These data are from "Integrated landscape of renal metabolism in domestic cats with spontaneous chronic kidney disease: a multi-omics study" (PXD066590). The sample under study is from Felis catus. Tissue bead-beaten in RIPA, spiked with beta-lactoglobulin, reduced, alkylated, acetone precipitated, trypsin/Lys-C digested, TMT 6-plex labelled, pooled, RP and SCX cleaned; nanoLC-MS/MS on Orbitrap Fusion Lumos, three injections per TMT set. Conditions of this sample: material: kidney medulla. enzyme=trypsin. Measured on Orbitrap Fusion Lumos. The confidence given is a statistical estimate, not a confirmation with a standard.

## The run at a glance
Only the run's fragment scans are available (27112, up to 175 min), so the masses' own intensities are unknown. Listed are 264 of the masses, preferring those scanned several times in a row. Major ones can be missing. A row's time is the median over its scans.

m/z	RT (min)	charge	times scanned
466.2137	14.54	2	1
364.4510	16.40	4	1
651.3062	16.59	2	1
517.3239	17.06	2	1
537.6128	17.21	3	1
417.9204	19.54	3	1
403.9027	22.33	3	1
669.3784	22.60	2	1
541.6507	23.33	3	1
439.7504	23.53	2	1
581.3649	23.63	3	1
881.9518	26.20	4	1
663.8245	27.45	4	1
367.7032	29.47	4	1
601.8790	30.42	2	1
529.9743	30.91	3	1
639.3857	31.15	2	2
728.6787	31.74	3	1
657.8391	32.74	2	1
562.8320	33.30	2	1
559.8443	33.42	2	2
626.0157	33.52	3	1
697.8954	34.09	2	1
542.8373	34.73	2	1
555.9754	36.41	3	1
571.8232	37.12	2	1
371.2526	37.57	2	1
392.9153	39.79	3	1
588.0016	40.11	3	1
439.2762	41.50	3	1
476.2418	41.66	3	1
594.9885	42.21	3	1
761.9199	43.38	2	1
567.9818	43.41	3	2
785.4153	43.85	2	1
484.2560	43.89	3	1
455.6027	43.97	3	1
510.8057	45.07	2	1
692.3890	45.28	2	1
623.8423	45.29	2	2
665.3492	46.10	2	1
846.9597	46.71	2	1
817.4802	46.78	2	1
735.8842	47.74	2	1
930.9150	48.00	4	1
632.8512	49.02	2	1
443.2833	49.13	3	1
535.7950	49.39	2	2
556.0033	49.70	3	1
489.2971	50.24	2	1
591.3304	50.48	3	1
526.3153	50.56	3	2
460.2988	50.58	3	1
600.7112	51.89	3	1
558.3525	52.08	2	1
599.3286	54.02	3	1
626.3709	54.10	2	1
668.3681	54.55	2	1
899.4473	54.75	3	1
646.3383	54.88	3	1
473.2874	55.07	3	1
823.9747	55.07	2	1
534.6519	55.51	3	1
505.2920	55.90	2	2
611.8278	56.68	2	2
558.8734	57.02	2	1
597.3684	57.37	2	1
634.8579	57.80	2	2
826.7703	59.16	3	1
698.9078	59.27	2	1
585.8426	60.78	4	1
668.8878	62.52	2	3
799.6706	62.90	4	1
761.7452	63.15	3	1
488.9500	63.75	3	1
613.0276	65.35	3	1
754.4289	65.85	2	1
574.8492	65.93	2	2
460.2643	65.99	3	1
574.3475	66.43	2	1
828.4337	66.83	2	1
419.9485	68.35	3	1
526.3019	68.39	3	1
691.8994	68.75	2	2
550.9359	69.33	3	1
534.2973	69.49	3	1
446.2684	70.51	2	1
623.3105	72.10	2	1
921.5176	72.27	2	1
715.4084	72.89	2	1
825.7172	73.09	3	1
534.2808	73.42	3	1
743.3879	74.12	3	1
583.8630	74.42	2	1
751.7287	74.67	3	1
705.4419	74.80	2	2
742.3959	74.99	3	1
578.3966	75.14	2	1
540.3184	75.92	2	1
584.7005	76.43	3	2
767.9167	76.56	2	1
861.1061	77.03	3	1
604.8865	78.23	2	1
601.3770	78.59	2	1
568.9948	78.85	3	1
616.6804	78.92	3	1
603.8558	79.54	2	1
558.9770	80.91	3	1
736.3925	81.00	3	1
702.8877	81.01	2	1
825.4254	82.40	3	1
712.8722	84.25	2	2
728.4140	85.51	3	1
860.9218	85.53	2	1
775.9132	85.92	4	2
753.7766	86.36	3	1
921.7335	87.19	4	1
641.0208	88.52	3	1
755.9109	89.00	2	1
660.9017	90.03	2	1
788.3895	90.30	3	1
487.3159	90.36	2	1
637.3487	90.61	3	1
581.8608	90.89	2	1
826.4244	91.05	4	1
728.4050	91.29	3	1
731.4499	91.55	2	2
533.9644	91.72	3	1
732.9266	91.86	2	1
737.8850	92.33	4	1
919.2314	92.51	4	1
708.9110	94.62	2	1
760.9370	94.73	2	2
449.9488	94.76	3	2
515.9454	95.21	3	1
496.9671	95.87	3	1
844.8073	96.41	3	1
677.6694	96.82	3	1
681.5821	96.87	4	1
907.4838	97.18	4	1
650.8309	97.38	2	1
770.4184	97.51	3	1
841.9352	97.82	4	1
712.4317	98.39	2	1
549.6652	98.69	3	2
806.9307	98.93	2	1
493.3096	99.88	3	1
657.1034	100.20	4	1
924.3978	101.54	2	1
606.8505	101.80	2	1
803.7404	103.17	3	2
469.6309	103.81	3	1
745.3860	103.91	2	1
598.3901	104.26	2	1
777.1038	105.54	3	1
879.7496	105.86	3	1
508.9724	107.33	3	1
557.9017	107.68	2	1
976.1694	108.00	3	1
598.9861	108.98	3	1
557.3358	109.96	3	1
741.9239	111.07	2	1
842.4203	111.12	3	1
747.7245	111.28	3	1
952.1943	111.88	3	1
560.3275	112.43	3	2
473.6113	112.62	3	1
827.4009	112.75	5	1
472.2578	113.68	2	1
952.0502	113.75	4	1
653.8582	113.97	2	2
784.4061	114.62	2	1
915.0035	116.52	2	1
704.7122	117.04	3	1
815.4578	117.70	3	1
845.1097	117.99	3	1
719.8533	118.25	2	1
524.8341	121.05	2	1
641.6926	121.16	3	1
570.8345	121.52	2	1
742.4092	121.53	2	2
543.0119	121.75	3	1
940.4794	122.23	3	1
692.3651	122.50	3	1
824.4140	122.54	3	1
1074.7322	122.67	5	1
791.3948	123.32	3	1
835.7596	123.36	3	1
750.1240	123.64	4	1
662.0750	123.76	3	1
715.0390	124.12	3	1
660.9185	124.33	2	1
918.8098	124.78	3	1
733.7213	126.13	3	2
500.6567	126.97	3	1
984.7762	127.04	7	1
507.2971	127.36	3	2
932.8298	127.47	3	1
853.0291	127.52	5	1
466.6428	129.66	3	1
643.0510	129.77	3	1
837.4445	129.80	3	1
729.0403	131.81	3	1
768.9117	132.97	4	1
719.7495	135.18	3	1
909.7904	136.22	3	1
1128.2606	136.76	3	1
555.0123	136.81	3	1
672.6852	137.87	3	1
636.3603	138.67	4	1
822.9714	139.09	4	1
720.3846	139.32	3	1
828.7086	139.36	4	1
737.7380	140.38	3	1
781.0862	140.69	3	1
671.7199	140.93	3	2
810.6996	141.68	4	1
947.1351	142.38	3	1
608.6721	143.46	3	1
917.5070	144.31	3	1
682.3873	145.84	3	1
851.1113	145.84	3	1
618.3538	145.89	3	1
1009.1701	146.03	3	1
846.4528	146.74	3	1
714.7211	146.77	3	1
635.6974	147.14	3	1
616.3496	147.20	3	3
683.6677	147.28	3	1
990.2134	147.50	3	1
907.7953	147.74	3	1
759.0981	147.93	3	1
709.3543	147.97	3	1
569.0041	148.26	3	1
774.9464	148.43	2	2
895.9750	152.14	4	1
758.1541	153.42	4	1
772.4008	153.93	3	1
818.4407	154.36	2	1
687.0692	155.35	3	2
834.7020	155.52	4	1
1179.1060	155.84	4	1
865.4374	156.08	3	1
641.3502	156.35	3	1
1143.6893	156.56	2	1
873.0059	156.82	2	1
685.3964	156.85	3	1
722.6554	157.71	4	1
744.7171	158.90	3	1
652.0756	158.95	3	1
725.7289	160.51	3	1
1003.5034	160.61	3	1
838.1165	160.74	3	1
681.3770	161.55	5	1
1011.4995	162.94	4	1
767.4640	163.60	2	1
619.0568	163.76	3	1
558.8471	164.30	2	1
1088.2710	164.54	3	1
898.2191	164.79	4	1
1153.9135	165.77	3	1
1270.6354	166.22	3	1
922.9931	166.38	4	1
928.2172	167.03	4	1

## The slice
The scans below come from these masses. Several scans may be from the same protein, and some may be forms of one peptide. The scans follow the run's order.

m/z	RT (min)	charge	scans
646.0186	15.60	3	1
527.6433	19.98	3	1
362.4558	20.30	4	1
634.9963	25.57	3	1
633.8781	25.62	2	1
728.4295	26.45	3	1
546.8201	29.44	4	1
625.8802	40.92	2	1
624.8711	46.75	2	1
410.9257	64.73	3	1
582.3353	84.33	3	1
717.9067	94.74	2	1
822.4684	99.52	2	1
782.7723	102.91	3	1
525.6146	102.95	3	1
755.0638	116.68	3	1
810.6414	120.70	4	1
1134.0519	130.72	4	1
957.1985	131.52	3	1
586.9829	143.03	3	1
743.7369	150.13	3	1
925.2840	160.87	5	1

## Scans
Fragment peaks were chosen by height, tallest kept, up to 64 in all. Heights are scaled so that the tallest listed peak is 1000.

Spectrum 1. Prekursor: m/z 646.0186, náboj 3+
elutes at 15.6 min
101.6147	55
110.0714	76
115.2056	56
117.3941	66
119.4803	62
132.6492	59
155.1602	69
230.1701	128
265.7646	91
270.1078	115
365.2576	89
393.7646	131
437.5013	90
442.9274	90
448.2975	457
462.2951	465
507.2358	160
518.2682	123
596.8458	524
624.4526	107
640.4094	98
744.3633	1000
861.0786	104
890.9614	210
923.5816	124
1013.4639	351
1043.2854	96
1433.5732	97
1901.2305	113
Fragment annotation:
518.2682 y4
744.3633 y6 +PE
1013.4639 y9 +PGD
507.2358 y9++
365.2576 b3++ +[TMT6plex]-K[TMT6plex]AA
393.7646 b4++ +G
923.5816 b5 +H
462.2951 b5++
596.8458 b8++ +PGD
270.1078 int PGD
110.0714 H immonium
230.1701 tag ion
Potential peptides:
  [TMT6plex]-K[TMT6plex]AAGHPGDPESQQR (90%)
Source protein: Talin 1 (TLN1, A0ABI7X3T2)

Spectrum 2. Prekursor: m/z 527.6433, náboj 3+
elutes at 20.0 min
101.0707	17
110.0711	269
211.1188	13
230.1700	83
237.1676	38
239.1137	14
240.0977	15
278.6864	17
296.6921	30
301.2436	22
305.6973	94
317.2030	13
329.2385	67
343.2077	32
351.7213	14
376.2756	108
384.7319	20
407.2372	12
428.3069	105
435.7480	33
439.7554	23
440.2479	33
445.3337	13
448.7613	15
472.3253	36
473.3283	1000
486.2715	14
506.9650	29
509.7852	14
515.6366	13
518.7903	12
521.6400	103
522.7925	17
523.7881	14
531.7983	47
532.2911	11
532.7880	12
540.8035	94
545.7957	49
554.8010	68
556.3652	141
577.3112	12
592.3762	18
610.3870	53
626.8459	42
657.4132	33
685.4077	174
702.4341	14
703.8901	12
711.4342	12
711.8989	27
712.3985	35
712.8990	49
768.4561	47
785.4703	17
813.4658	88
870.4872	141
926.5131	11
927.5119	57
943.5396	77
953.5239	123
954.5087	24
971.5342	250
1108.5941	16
Fragment annotation:
376.2756 y1 +K[TMT6plex]
473.3283 y2 +P
237.1676 y2++
610.3870 y3 +H
305.6973 y3++
711.4342 y4 +T
768.4561 y5 +G
384.7319 y5++
448.7613 y6++ +Q
577.3112 y8++ +QE
626.8459 y9++ +V
329.2385 b1 +[TMT6plex]-V
428.3069 b2 +V
556.3652 b3 +Q
685.4077 b4 +E
813.4658 b5 +Q
870.4872 b6 +G
971.5342 b7 +T
1108.5941 b8 +H
554.8010 b8++
592.3762 y3-H2O
439.7554 y6-H2O++
440.2479 y6-NH3++
953.5239 b7-H2O
954.5087 b7-NH3
545.7957 b8-H2O++
301.2436 a1
657.4132 a4
785.4703 a5
943.5396 a7
521.6400 p-H2O+++
211.1188 int TH-CO
239.1137 int TH
101.0707 Q immonium
110.0711 H immonium
230.1700 tag ion
Potential peptides:
  [TMT6plex]-VVQEQGTHPK[TMT6plex] (99%)
Source protein: Myosin-9 (MYH9, A0ABI7YXZ1)

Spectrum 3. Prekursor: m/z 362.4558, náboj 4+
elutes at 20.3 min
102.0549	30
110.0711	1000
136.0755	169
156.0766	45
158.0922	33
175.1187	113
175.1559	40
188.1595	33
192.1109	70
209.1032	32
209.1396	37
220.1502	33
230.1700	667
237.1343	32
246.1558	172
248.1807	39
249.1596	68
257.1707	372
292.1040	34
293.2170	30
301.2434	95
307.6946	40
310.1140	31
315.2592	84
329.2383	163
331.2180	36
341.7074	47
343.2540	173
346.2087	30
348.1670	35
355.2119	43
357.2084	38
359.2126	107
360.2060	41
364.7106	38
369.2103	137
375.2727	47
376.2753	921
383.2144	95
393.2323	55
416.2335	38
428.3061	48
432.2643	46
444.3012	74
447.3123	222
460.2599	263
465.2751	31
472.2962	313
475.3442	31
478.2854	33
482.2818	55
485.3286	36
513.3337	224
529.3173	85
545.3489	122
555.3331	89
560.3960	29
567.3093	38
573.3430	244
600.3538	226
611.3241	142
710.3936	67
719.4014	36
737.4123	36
Fragment annotation:
175.1187 y1 +R
246.1558 y2 +A
383.2144 y3 +H
192.1109 y3++
482.2818 y4 +V
611.3241 y5 +E
710.3936 y6 +V
329.2383 b1 +[TMT6plex]-V
428.3061 b2 +V
485.3286 b3 +G
600.3538 b4 +D
737.4123 b5 +H
369.2103 b5++
158.0922 y1-NH3
719.4014 b5-H2O
360.2060 b5-H2O++
301.2434 a1
310.1140 int GDH
102.0549 E immonium
110.0711 H immonium
230.1700 tag ion
Potential peptides:
  [TMT6plex]-VVGDHVEVHAR (99%)
Source protein: SHSP domain-containing protein (HSPB6, A0ABI7X2P6)

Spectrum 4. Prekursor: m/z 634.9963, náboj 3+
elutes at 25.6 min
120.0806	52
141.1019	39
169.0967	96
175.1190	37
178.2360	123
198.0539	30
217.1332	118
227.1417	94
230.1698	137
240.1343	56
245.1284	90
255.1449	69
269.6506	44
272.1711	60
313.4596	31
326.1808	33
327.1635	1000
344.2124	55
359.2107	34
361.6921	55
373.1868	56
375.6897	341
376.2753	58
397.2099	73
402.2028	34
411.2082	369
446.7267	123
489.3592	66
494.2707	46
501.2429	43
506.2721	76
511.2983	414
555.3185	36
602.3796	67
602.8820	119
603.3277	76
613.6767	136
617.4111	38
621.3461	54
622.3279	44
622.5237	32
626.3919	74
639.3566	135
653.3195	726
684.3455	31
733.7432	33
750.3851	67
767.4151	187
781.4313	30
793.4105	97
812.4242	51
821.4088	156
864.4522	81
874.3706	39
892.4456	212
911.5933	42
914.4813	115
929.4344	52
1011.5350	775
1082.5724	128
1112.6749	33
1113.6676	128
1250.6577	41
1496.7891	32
Fragment annotation:
175.1190 y1 +R
272.1711 y2 +P
511.2983 y5 +PAA
639.3566 y6 +Q
767.4151 y7 +Q
914.4813 y8 +F
1011.5350 y9 +P
506.2721 y9++
1082.5724 y10 +A
1250.6577 y12 +PA
344.2124 b2 +[TMT6plex]-GG
269.6506 b4++ +HG
653.3195 b5 +D
327.1635 b5++
375.6897 b6++ +P
821.4088 b7 +A
411.2082 b7++
892.4456 b8 +A
446.7267 b8++
255.1449 y2-NH3
326.1808 y3-NH3
494.2707 y5-NH3
622.3279 y6-NH3
402.2028 b7-H2O++
793.4105 a7
864.4522 a8
141.1019 int PA-CO
169.0967 int PA
217.1332 int PF-CO
240.1343 int PAA
245.1284 int PF
373.1868 int PFQ
501.2429 int PFQQ
120.0806 F immonium
230.1698 tag ion
Potential peptides:
  [TMT6plex]-GGHGDPAAPFQQPAAPR (99%)
Source protein: Zinc finger protein 185 with LIM domain (ZNF185, A0ABI7VS07)

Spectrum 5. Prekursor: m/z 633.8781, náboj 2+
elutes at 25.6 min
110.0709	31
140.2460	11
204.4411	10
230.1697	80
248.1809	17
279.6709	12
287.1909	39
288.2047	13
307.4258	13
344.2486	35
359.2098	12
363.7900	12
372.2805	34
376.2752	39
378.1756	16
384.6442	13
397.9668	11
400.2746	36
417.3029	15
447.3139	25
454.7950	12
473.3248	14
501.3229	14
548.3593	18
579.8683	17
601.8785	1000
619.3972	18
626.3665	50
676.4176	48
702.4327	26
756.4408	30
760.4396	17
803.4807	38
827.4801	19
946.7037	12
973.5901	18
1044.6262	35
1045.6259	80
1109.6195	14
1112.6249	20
Fragment annotation:
376.2752 y1 +K[TMT6plex]
447.3139 y2 +A
548.3593 y3 +T
619.3972 y4 +A
287.1909 b1 +[TMT6plex]-G
400.2746 b2 +I
501.3229 b3 +T
702.4327 y5-CH4SO
803.4807 y6-CH4SO
756.4408 b6-CH4SO
827.4801 b7-CH4SO
372.2805 a2
473.3248 a3
601.8785 p-CH4SO++
230.1697 tag ion
Potential peptides:
  [TMT6plex]-GITM[Oxidation]ATAK[TMT6plex] (90%)
Source protein: Talin 1 (TLN1, A0ABI7X3T2)

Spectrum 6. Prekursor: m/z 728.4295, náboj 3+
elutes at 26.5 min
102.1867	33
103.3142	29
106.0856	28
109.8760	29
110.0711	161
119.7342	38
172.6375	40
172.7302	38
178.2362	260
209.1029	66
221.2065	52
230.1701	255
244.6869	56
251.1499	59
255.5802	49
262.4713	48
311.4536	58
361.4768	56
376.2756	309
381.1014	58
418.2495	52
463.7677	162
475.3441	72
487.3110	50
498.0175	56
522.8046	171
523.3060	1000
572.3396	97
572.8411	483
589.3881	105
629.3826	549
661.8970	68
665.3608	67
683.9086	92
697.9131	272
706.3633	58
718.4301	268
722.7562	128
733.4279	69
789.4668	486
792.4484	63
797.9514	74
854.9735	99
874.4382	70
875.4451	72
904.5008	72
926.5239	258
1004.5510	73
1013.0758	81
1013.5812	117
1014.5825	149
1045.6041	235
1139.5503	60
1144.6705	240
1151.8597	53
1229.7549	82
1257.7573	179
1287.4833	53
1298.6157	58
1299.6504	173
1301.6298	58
Fragment annotation:
376.2756 y1 +K[TMT6plex]
475.3441 y2 +V
589.3881 y3 +N
718.4301 y4 +E
789.4668 y5 +A
926.5239 y6 +H
463.7677 y6++
1045.6041 b5
523.3060 b5++
1144.6705 b6 +V
572.8411 b6++
1257.7573 b7 +L
629.3826 b7++
697.9131 b8++ +H
733.4279 b9++ +A
797.9514 b10++ +E
854.9735 b11++ +N
904.5008 b12++ +V
1229.7549 a7
722.7562 p-NH3+++
209.1029 int HA
251.1499 int LH
110.0711 H immonium
230.1701 tag ion
Potential peptides:
  [TMT6plex]-K[TMT6plex]TQNDVLHAENVK[TMT6plex] (99%)
Source protein: FERM domain-containing protein (RDX, A0ABI7XKC6)

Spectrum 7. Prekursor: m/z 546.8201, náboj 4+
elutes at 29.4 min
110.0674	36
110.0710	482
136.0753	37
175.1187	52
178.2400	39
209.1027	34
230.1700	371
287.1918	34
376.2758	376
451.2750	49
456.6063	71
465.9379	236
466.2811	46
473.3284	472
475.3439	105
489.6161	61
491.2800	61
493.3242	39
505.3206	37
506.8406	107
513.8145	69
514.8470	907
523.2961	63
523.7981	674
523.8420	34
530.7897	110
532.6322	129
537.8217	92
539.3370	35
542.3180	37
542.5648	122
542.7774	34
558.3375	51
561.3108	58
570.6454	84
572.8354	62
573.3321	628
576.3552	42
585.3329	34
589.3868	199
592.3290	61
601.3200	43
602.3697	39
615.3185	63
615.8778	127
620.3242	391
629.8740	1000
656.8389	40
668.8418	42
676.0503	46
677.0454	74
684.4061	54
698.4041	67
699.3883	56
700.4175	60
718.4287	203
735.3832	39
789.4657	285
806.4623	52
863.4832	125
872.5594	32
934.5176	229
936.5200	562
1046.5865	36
Relative to scan 6, the neutral mass is about 0.98 Da heavier. The peaks in common include scan 6's y1, y2, y3, y4 and y5. Moved by the same mass, divided by the ion's charge: scan 6's b5 to 1046.5865, b5++ to 523.7981, b6++ to 573.3321, b7++ to 629.8740, b8++ to 698.4041.
Fragment annotation:
376.2758 y1 +K[TMT6plex]
475.3439 y2 +V
589.3868 y3 +N
718.4287 y4 +E
789.4657 y5 +A
466.2811 b4++
1046.5865 b5 +D
523.7981 b5++
573.3321 b6++ +V
629.8740 b7++ +L
698.4041 b8++ +H
465.9379 b8+++
489.6161 b9+++ +A
532.6322 b10+++ +E
570.6454 b11+++ +N
700.4175 y4-H2O
542.3180 p-H2O++++
542.5648 p-NH3++++
209.1027 int HA
110.0710 H immonium
230.1700 tag ion
Potential peptides:
  [TMT6plex]-K[TMT6plex]TQN[Deamidated]DVLHAENVK[TMT6plex] (85%)
  [TMT6plex]-K[TMT6plex]TQ[Deamidated]NDVLHAENVK[TMT6plex] (15%)
Source protein: FERM domain-containing protein (RDX, A0ABI7XKC6)

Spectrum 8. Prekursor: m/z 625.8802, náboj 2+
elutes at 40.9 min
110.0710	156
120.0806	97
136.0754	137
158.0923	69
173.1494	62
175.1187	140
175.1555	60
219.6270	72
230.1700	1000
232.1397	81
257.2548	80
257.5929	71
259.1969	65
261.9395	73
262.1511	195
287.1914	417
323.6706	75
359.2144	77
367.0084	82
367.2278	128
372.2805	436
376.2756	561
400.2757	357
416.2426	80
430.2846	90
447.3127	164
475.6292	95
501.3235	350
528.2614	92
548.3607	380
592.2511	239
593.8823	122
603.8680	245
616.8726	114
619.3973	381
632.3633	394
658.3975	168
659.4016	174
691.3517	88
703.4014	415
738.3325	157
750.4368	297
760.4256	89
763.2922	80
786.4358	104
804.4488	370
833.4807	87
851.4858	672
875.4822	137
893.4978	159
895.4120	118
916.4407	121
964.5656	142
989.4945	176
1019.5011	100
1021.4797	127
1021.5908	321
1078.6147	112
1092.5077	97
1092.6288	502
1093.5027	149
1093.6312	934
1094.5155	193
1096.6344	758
Against scan 5, this peptide measures about 16.00 Da lighter. The peaks in common include scan 5's b1, b2, b3, y1, y2, y3 and y4.
Fragment annotation:
376.2756 y1 +K[TMT6plex]
447.3127 y2 +A
548.3607 y3 +T
619.3973 y4 +A
750.4368 y5 +M
851.4858 y6 +T
964.5656 y7 +I
287.1914 b1 +[TMT6plex]-G
400.2757 b2 +I
501.3235 b3 +T
632.3633 b4 +M
703.4014 b5 +A
804.4488 b6 +T
875.4822 b7 +A
430.2846 y2-NH3
833.4807 y6-H2O
786.4358 b6-H2O
259.1969 a1
372.2805 a2
616.8726 p-H2O++
230.1700 tag ion
Potential peptides:
  [TMT6plex]-GITMATAK[TMT6plex] (99%)
Source protein: Talin 1 (TLN1, A0ABI7X3T2)

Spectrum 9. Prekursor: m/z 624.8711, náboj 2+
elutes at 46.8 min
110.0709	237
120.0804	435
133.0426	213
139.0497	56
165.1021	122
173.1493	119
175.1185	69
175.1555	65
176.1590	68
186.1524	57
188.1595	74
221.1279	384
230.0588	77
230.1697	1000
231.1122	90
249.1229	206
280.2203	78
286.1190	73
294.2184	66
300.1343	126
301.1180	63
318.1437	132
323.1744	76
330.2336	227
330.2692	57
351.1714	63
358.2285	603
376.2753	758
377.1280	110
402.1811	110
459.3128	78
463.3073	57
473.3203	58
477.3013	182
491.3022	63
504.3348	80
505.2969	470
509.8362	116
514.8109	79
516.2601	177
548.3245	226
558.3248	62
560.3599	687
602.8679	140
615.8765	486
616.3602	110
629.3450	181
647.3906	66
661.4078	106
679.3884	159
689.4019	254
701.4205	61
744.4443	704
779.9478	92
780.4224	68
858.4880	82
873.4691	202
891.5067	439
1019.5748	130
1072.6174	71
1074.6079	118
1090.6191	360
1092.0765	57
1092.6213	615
Fragment annotation:
376.2753 y1 +K[TMT6plex]
491.3022 y2 +D
548.3245 y3 +G
647.3906 y4 +V
744.4443 y5 +P
891.5067 y6 +F
358.2285 b1 +[TMT6plex]-Q
505.2969 b2 +F
701.4205 b4 +PV
873.4691 b6 +GD
330.2336 a1
477.3013 a2
616.3602 p-NH3++
120.0804 F immonium
230.1697 tag ion
Potential peptides:
  [TMT6plex]-QFPVGDK[TMT6plex] (99%)
Source protein: Phosphoglucomutase-1 (PGM1, A0ABI7YCI6)

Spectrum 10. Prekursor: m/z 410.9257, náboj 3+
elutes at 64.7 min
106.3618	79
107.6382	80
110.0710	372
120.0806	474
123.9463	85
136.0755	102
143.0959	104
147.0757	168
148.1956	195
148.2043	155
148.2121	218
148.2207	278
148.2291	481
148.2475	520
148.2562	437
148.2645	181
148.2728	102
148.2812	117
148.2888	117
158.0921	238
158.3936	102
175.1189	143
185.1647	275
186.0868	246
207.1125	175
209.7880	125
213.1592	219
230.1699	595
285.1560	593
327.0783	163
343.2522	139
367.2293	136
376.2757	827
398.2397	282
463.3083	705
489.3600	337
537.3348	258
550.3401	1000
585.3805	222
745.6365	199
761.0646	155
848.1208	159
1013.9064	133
Fragment annotation:
376.2757 y1 +K[TMT6plex]
463.3083 y2 +S
550.3401 y3 +S
186.0868 b2 +NA
285.1560 b3 +V
398.2397 b4 +I
158.0921 a2
230.1699 tag ion
Potential peptides:
  NAVIVALSSK[TMT6plex] (99%)
Source protein: E2 ubiquitin-conjugating enzyme (UBE2K, A0ABI7YDN9)

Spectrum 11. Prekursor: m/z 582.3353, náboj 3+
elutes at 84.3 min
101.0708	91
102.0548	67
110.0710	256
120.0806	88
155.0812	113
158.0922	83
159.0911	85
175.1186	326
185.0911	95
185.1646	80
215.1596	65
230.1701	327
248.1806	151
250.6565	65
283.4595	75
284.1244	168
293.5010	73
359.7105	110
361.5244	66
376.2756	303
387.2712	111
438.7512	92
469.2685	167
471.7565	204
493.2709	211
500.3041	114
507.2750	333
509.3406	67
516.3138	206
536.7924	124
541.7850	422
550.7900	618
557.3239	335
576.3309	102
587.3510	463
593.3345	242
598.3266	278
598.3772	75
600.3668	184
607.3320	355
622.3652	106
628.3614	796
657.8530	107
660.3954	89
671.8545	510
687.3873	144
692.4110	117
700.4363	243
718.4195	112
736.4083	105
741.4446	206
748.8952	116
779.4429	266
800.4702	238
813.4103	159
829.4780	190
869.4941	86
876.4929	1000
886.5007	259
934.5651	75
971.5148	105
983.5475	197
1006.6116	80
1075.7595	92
Fragment annotation:
175.1186 y1 +R
692.4110 y5
779.4429 y6 +S
876.4929 y7 +P
438.7512 y7++
687.3873 y12++
500.3041 b3 +[TMT6plex]-AAQ
557.3239 b4 +G
628.3614 b5 +A
741.4446 b6 +L
869.4941 b7 +Q
158.0922 y1-NH3
600.3668 a5
576.3309 p-H2O+++
101.0708 Q immonium
230.1701 tag ion
Potential peptides:
  [TMT6plex]-AAQGALQPSLYQIR (99%)
Source protein: FLII actin remodeling protein (FLII, A0ABI8AFV7)

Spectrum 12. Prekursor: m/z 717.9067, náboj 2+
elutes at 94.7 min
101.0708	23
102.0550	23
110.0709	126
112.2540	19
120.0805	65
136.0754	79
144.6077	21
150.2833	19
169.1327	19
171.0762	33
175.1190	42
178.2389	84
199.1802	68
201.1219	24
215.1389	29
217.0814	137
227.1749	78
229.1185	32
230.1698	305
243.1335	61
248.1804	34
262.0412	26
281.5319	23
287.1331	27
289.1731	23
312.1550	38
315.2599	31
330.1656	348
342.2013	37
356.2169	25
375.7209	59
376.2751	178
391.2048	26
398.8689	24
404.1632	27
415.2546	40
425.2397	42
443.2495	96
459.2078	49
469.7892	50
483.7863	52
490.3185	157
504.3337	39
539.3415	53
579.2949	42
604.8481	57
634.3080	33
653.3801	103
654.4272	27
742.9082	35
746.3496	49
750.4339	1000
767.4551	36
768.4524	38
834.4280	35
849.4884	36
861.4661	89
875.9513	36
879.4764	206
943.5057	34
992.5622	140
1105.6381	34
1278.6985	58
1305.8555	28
Fragment annotation:
376.2751 y1 +K[TMT6plex]
490.3185 y2 +N
653.3801 y3 +Y
750.4339 y4 +P
879.4764 y5 +E
992.5622 y6 +L
1105.6381 y7 +L
217.0814 b2 +TD
330.1656 b3 +L
443.2495 b4 +L
861.4661 y5-H2O
312.1550 b3-H2O
425.2397 b4-H2O
415.2546 a4
199.1802 int LL-CO
201.1219 int DL-CO
215.1389 int LE-CO
227.1749 int LL
229.1185 int DL
243.1335 int LE
342.2013 int DLL
356.2169 int LLE
102.0550 E immonium
136.0754 Y immonium
230.1698 tag ion
Potential peptides:
  TDLLLEPYNK[TMT6plex] (99%)
Source protein: Myosin-9 (MYH9, A0ABI7YXZ1)

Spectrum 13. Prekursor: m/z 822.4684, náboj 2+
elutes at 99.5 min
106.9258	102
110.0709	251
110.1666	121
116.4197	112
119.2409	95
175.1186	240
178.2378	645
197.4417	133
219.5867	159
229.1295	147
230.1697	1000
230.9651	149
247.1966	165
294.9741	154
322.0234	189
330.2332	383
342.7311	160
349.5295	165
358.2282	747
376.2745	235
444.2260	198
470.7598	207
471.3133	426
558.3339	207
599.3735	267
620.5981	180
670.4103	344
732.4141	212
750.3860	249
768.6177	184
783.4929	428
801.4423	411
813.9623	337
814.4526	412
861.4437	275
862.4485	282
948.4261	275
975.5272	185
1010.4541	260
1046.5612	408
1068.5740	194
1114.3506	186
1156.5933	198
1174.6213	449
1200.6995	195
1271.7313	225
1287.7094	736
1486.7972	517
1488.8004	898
Fragment annotation:
175.1186 y1 +R
558.3339 y5
861.4437 y8 +SSE
358.2282 b1 +[TMT6plex]-Q
471.3133 b2 +L
599.3735 b3 +Q
670.4103 b4 +A
783.4929 b5 +L
229.1295 y2-NH3
1156.5933 y11-NH3
330.2332 a1
813.9623 p-NH3++
230.1697 tag ion
862.4485 y8 isotope
Potential peptides:
  [TMT6plex]-QLQALSSELAQAR (99%)
Source protein: FERM domain-containing protein (RDX, A0ABI7XKC6)

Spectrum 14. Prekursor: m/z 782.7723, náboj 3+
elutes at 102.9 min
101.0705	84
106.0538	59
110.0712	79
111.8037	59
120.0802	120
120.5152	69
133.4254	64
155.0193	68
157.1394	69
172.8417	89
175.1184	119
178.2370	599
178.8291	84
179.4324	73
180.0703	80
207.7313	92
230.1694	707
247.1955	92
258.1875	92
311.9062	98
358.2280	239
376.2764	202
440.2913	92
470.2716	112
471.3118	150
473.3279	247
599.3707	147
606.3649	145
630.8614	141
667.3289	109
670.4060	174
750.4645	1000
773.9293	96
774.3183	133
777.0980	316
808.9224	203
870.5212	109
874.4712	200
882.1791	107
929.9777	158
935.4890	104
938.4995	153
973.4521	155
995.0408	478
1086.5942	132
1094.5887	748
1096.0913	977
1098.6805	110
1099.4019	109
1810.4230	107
Relative to scan 13, the neutral mass is about 702.37 Da heavier. Shared peaks include scan 13's b1, b2, b3 and b4.
Fragment annotation:
376.2764 y1 +K[TMT6plex]
606.3649 y3 +ET
630.8614 y9++
874.4712 y14++
938.4995 y15++ +Q
995.0408 y16++ +L
358.2280 b1 +[TMT6plex]-Q
471.3118 b2 +L
599.3707 b3 +Q
670.4060 b4 +A
870.5212 b6 +LS
1086.5942 b8 +SE
935.4890 b15++
777.0980 p-NH3+++
101.0705 Q immonium
230.1694 tag ion
Potential peptides:
  [TMT6plex]-QLQALSSELAQARDETK[TMT6plex] (99%)
Source protein: FERM domain-containing protein (RDX, A0ABI7XKC6)

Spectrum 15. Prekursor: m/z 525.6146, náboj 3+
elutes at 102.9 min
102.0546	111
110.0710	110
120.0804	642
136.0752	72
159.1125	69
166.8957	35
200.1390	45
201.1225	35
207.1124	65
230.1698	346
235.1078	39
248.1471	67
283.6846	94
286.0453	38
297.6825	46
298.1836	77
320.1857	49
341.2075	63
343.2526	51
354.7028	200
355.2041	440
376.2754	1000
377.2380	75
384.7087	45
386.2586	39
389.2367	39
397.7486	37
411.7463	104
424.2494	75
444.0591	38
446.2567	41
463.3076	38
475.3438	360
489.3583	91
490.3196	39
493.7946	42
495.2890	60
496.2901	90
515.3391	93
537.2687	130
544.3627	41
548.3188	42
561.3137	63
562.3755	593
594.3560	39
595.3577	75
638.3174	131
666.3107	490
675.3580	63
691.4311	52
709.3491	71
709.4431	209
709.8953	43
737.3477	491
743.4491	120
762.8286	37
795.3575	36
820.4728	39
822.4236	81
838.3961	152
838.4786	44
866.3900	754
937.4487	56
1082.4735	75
Fragment annotation:
376.2754 y1 +K[TMT6plex]
475.3438 y2 +V
562.3755 y3 +S
709.4431 y4 +F
838.4786 y5 +E
377.2380 b1 +[TMT6plex]-F
537.2687 b2 +C[Carbamidomethyl]
666.3107 b3 +E
737.3477 b4 +A
866.3900 b5 +E
544.3627 y3-H2O
691.4311 y4-H2O
820.4728 y5-H2O
446.2567 y6-H2O++
1082.4735 b7-H2O
638.3174 a3
709.3491 a4
838.3961 a5
207.1124 int FS-CO
235.1078 int FS
102.0546 E immonium
120.0804 F immonium
230.1698 tag ion
Potential peptides:
  [TMT6plex]-FC[Carbamidomethyl]EAEFSVK[TMT6plex] (99%)
Source protein: Extracellular matrix protein 1 (ECM1, A0ABI7ZTE5)

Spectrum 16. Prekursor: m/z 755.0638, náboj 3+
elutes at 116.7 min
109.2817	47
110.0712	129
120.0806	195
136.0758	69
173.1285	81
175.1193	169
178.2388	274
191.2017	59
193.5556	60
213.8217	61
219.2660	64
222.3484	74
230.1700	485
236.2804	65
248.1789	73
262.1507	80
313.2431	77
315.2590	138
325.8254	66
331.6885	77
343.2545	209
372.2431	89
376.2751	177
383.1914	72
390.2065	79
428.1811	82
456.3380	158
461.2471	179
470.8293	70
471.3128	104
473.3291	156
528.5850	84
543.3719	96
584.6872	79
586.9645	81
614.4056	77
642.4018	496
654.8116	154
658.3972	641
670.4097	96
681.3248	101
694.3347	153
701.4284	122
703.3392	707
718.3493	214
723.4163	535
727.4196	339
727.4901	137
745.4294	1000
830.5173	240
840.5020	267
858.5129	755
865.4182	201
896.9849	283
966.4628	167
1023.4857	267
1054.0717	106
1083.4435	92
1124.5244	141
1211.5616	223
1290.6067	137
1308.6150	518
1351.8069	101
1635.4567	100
Fragment annotation:
175.1193 y1 +R
262.1507 y2 +S
390.2065 y3 +Q
461.2471 y4 +A
718.3493 y6 +QE
865.4182 y7 +F
966.4628 y8 +T
1023.4857 y9 +G
1124.5244 y10 +T
1211.5616 y11 +S
1308.6150 y12 +P
654.8116 y12++
703.3392 y13++ +P
343.2545 b1 +[TMT6plex]-L
456.3380 b2 +L
543.3719 b3 +S
658.3972 b4 +D
745.4294 b5 +S
858.5129 b6 +L
1290.6067 y12-H2O
694.3347 y13-H2O++
727.4196 b5-H2O
840.5020 b6-H2O
315.2590 a1
830.5173 a6
383.1914 int PPST
120.0806 F immonium
230.1700 tag ion
Potential peptides:
  [TMT6plex]-LLSDSLPPSTGTFQEAQSR (99%)
Source protein: Talin 1 (TLN1, A0ABI7X3T2)

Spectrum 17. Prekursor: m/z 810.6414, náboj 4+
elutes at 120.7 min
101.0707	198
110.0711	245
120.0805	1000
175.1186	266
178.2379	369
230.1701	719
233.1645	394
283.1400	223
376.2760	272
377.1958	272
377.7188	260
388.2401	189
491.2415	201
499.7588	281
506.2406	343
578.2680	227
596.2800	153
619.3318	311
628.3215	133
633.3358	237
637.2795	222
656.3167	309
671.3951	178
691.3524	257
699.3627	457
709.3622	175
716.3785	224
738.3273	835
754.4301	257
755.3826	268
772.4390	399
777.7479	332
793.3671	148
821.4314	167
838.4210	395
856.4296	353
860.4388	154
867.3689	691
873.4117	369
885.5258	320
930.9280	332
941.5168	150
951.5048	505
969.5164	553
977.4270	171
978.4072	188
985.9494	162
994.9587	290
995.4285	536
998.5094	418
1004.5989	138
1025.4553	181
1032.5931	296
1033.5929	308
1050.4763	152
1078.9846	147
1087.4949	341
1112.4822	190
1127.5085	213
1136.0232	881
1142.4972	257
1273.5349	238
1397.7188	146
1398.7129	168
Fragment annotation:
175.1186 y1 +R
377.1958 y3 +AM
506.2406 y4 +E
637.2795 y5 +M
738.3273 y6 +T
867.3689 y7 +E
995.4285 y8 +Q
1142.4972 y9 +F
1273.5349 y10 +M
873.4117 y12++ +K[TMT6plex]D
930.9280 y13++ +D
994.9587 y14++ +Q
1087.4949 y16++ +GQ
1136.0232 y17++ +P
656.3167 b6
755.3826 b7 +V
856.4296 b8 +T
969.5164 b9 +I
977.4270 y8-H2O
978.4072 y8-NH3
985.9494 y14-H2O++
1050.4763 y15-NH3++
1078.9846 y16-NH3++
1127.5085 y17-NH3++
838.4210 b8-H2O
951.5048 b9-H2O
233.1645 a2
628.3215 a6
941.5168 a9
283.1400 int PGQ
716.3785 int QDK[TMT6plex]D
101.0707 Q immonium
110.0711 H immonium
120.0805 F immonium
230.1701 tag ion
Potential peptides:
  FLSNGHVTIPGQQDK[TMT6plex]DMFQETMEAMR (99%)
Source protein: Myosin-9 (MYH9, A0ABI7YXZ1)

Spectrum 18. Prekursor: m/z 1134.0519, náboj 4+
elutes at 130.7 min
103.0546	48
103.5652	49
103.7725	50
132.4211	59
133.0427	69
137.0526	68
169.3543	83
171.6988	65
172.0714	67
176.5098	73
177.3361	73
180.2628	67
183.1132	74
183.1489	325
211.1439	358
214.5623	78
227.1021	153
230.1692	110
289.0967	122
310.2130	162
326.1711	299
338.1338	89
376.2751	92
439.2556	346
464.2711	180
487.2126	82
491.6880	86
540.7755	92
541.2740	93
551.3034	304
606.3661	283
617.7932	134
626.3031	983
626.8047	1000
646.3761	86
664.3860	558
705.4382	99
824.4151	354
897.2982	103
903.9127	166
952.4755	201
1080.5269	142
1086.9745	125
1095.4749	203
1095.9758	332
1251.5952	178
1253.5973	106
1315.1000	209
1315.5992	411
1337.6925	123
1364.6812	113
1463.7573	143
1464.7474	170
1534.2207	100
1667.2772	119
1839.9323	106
Fragment annotation: none
Potential peptides: unidentified
Several fragments fit a peptide of similar m/z: [TMT6plex]-YASIC[Carbamidomethyl]QQNGLVPIVEPEVLPDGDHDMEHC[Carbamidomethyl]QYVTEK[TMT6plex] (4+), giving y1 376.2751, b2 464.2711, b3 551.3034, y3 606.3661, b4 664.3860, y4 705.4382, b5 824.4151, b6 952.4755, b9 1251.5952, b10 1364.6812, b11 1463.7573

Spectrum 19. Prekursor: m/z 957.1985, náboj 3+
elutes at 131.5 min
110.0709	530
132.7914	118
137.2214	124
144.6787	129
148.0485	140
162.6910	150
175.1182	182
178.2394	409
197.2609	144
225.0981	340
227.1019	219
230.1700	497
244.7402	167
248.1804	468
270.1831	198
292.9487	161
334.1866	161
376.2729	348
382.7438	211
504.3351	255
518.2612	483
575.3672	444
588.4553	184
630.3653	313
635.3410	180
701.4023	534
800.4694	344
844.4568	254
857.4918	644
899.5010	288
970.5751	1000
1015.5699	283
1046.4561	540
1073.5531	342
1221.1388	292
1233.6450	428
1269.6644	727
Fragment annotation:
376.2729 y1 +K[TMT6plex]
504.3351 y2 +Q
575.3672 y3 +A
1073.5531 y7
1269.6644 y9 +PV
635.3410 y9++
630.3653 b4
701.4023 b5 +A
800.4694 b6 +V
857.4918 b7 +G
970.5751 b8 +L
270.1831 int VGL
334.1866 int PVH
110.0709 H immonium
230.1700 tag ion
Potential peptides:
  [TMT6plex]-GITEAVGLPSIPVHPVGYYDAQK[TMT6plex] (90%)
Source protein: Folate hydrolase 1 (FOLH1, A0ABI7Y0K5)

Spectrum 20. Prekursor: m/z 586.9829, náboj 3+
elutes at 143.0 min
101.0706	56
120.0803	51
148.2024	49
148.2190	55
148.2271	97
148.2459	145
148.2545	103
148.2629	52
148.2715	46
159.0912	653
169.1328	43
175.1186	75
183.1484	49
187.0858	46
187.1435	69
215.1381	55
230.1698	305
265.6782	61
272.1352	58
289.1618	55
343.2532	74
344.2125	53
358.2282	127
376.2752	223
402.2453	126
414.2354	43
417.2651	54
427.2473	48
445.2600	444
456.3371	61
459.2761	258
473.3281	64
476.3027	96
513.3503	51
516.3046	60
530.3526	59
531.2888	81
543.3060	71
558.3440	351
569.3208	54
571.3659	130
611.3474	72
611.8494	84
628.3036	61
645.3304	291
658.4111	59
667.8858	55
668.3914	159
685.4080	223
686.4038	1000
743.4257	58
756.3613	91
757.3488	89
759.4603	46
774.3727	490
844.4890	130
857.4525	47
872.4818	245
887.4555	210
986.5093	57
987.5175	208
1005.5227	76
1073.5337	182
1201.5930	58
Fragment annotation:
175.1186 y1 +R
289.1618 y2 +N
402.2453 y3 +L
531.2888 y4 +E
645.3304 y5 +N
774.3727 y6 +E
887.4555 y7 +L
1073.5337 y8 +W
1201.5930 y9 +Q
344.2125 b1 +[TMT6plex]-N
445.2600 b2 +T
558.3440 b3 +I
686.4038 b4 +Q
872.4818 b5 +W
272.1352 y2-NH3
628.3036 y5-NH3
756.3613 y6-H2O
757.3488 y6-NH3
427.2473 b2-H2O
668.3914 b4-H2O
417.2651 a2
530.3526 a3
658.4111 a4
844.4890 a5
187.1435 int TI-CO
215.1381 int TI
101.0706 Q immonium
159.0912 W immonium
230.1698 tag ion
Potential peptides:
  [TMT6plex]-NTIQWLENELNR (99%)
Source protein: Kinesin-like protein (KIF5B, A0ABI7ZCV5)

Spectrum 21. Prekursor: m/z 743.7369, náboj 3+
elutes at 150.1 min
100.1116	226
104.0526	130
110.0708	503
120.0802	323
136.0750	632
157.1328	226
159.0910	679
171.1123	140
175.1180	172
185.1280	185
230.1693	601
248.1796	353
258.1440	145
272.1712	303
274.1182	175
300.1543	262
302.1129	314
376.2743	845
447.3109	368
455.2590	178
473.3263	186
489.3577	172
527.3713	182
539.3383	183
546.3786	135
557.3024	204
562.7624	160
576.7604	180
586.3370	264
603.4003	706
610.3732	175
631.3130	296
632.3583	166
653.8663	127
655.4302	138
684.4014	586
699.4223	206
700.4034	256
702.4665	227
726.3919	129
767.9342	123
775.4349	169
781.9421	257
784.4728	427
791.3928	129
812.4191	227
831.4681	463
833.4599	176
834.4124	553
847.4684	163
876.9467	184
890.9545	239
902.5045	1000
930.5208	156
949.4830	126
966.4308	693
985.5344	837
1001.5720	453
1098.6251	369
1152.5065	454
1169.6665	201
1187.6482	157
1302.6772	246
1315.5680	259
Fragment annotation:
376.2743 y1 +K[TMT6plex]
447.3109 y2 +A
546.3786 y3 +V
603.4003 y4 +G
702.4665 y5 +V
539.3383 y8++ +YVL
966.4308 b7
1152.5065 b8 +W
1315.5680 b9 +Y
120.0802 F immonium
136.0750 Y immonium
159.0910 W immonium
230.1693 tag ion
Potential peptides:
  [TMT6plex]-FSNTGDDWYVLVGVAK[TMT6plex] (99%)
Source protein: Splicing factor 3B subunit 3 (SF3B3, M3WBJ5)

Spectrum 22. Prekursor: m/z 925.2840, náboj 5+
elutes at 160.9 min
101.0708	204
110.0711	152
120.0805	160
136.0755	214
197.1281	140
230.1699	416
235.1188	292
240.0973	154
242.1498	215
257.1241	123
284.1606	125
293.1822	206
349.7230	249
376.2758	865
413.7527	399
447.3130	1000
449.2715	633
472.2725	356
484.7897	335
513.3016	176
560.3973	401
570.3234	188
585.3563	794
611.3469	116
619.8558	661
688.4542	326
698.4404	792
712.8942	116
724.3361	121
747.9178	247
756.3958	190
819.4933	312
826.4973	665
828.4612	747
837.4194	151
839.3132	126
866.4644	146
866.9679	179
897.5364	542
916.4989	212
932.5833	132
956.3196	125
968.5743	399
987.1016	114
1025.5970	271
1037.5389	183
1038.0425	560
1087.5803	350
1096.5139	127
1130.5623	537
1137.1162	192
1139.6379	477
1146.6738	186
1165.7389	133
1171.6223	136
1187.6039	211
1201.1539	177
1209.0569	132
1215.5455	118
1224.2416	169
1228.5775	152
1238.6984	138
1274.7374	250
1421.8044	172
Fragment annotation:
376.2758 y1 +K[TMT6plex]
447.3130 y2 +A
560.3973 y3 +L
688.4542 y4 +Q
819.4933 y5 +M
932.5833 y6 +L
1146.6738 y8 +DV
1274.7374 y9 +Q
1421.8044 y10 +F
828.4612 y12++ +PH
1130.5623 y18++
472.2725 b2 +[TMT6plex]-QN
585.3563 b3 +L
698.4404 b4 +L
826.4973 b5 +Q
897.5364 b6 +A
968.5743 b7 +A
1025.5970 b8 +G
1139.6379 b9 +N
1238.6984 b10 +V
235.1188 int PH
242.1498 int LQ
257.1241 int QQ
101.0708 Q immonium
110.0711 H immonium
120.0805 F immonium
230.1699 tag ion
Potential peptides:
  [TMT6plex]-QNLLQAAGNVGQASGELLQQIGESDTDPHFQDVLMQLAK[TMT6plex] (99%)
Source protein: Talin 1 (TLN1, A0ABI7X3T2)

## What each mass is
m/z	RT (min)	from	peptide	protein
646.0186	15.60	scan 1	[TMT6plex]-K[TMT6plex]AAGHPGDPESQQR	TLN1
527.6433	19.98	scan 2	[TMT6plex]-VVQEQGTHPK[TMT6plex]	MYH9
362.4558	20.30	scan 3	[TMT6plex]-VVGDHVEVHAR	HSPB6
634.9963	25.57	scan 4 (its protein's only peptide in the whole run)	[TMT6plex]-GGHGDPAAPFQQPAAPR	ZNF185 (rests on one peptide)
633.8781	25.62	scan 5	[TMT6plex]-GITM[Oxidation]ATAK[TMT6plex]	TLN1
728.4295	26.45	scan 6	[TMT6plex]-K[TMT6plex]TQNDVLHAENVK[TMT6plex]	RDX
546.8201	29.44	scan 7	[TMT6plex]-K[TMT6plex]TQN[Deamidated]DVLHAENVK[TMT6plex] (site uncertain)	RDX
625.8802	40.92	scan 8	[TMT6plex]-GITMATAK[TMT6plex]	TLN1
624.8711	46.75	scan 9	[TMT6plex]-QFPVGDK[TMT6plex]	PGM1
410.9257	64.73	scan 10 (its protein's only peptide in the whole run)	NAVIVALSSK[TMT6plex]	UBE2K (rests on one peptide)
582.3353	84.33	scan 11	[TMT6plex]-AAQGALQPSLYQIR	FLII
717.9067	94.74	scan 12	TDLLLEPYNK[TMT6plex]	MYH9
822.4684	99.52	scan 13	[TMT6plex]-QLQALSSELAQAR	RDX
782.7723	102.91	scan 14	[TMT6plex]-QLQALSSELAQARDETK[TMT6plex]	RDX
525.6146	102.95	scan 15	[TMT6plex]-FC[Carbamidomethyl]EAEFSVK[TMT6plex]	ECM1
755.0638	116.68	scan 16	[TMT6plex]-LLSDSLPPSTGTFQEAQSR	TLN1
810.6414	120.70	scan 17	FLSNGHVTIPGQQDK[TMT6plex]DMFQETMEAMR	MYH9
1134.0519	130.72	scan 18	unlabelled	-
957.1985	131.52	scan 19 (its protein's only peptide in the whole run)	[TMT6plex]-GITEAVGLPSIPVHPVGYYDAQK[TMT6plex]	FOLH1 (rests on one peptide)
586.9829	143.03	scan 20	[TMT6plex]-NTIQWLENELNR	KIF5B
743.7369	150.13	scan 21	[TMT6plex]-FSNTGDDWYVLVGVAK[TMT6plex]	SF3B3
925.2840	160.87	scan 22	[TMT6plex]-QNLLQAAGNVGQASGELLQQIGESDTDPHFQDVLMQLAK[TMT6plex]	TLN1

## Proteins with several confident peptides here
- Scans 1, 5, 8, 16 and 22: 4 peptides of Talin 1 (TLN1, A0ABI7X3T2). These scans cover residues 635-673, 1171-1184, 1223-1241 and 2181-2188 of its 2541 residues.
- Scans 2, 12 and 17: 3 peptides of Myosin-9 (MYH9, A0ABI7YXZ1). These scans cover residues 290-299, 302-327 and 546-555 of its 1981 residues.
- Scans 6, 7, 13 and 14: 3 peptides of FERM domain-containing protein (RDX, A0ABI7XKC6). These scans cover residues 527-556 of its 604 residues.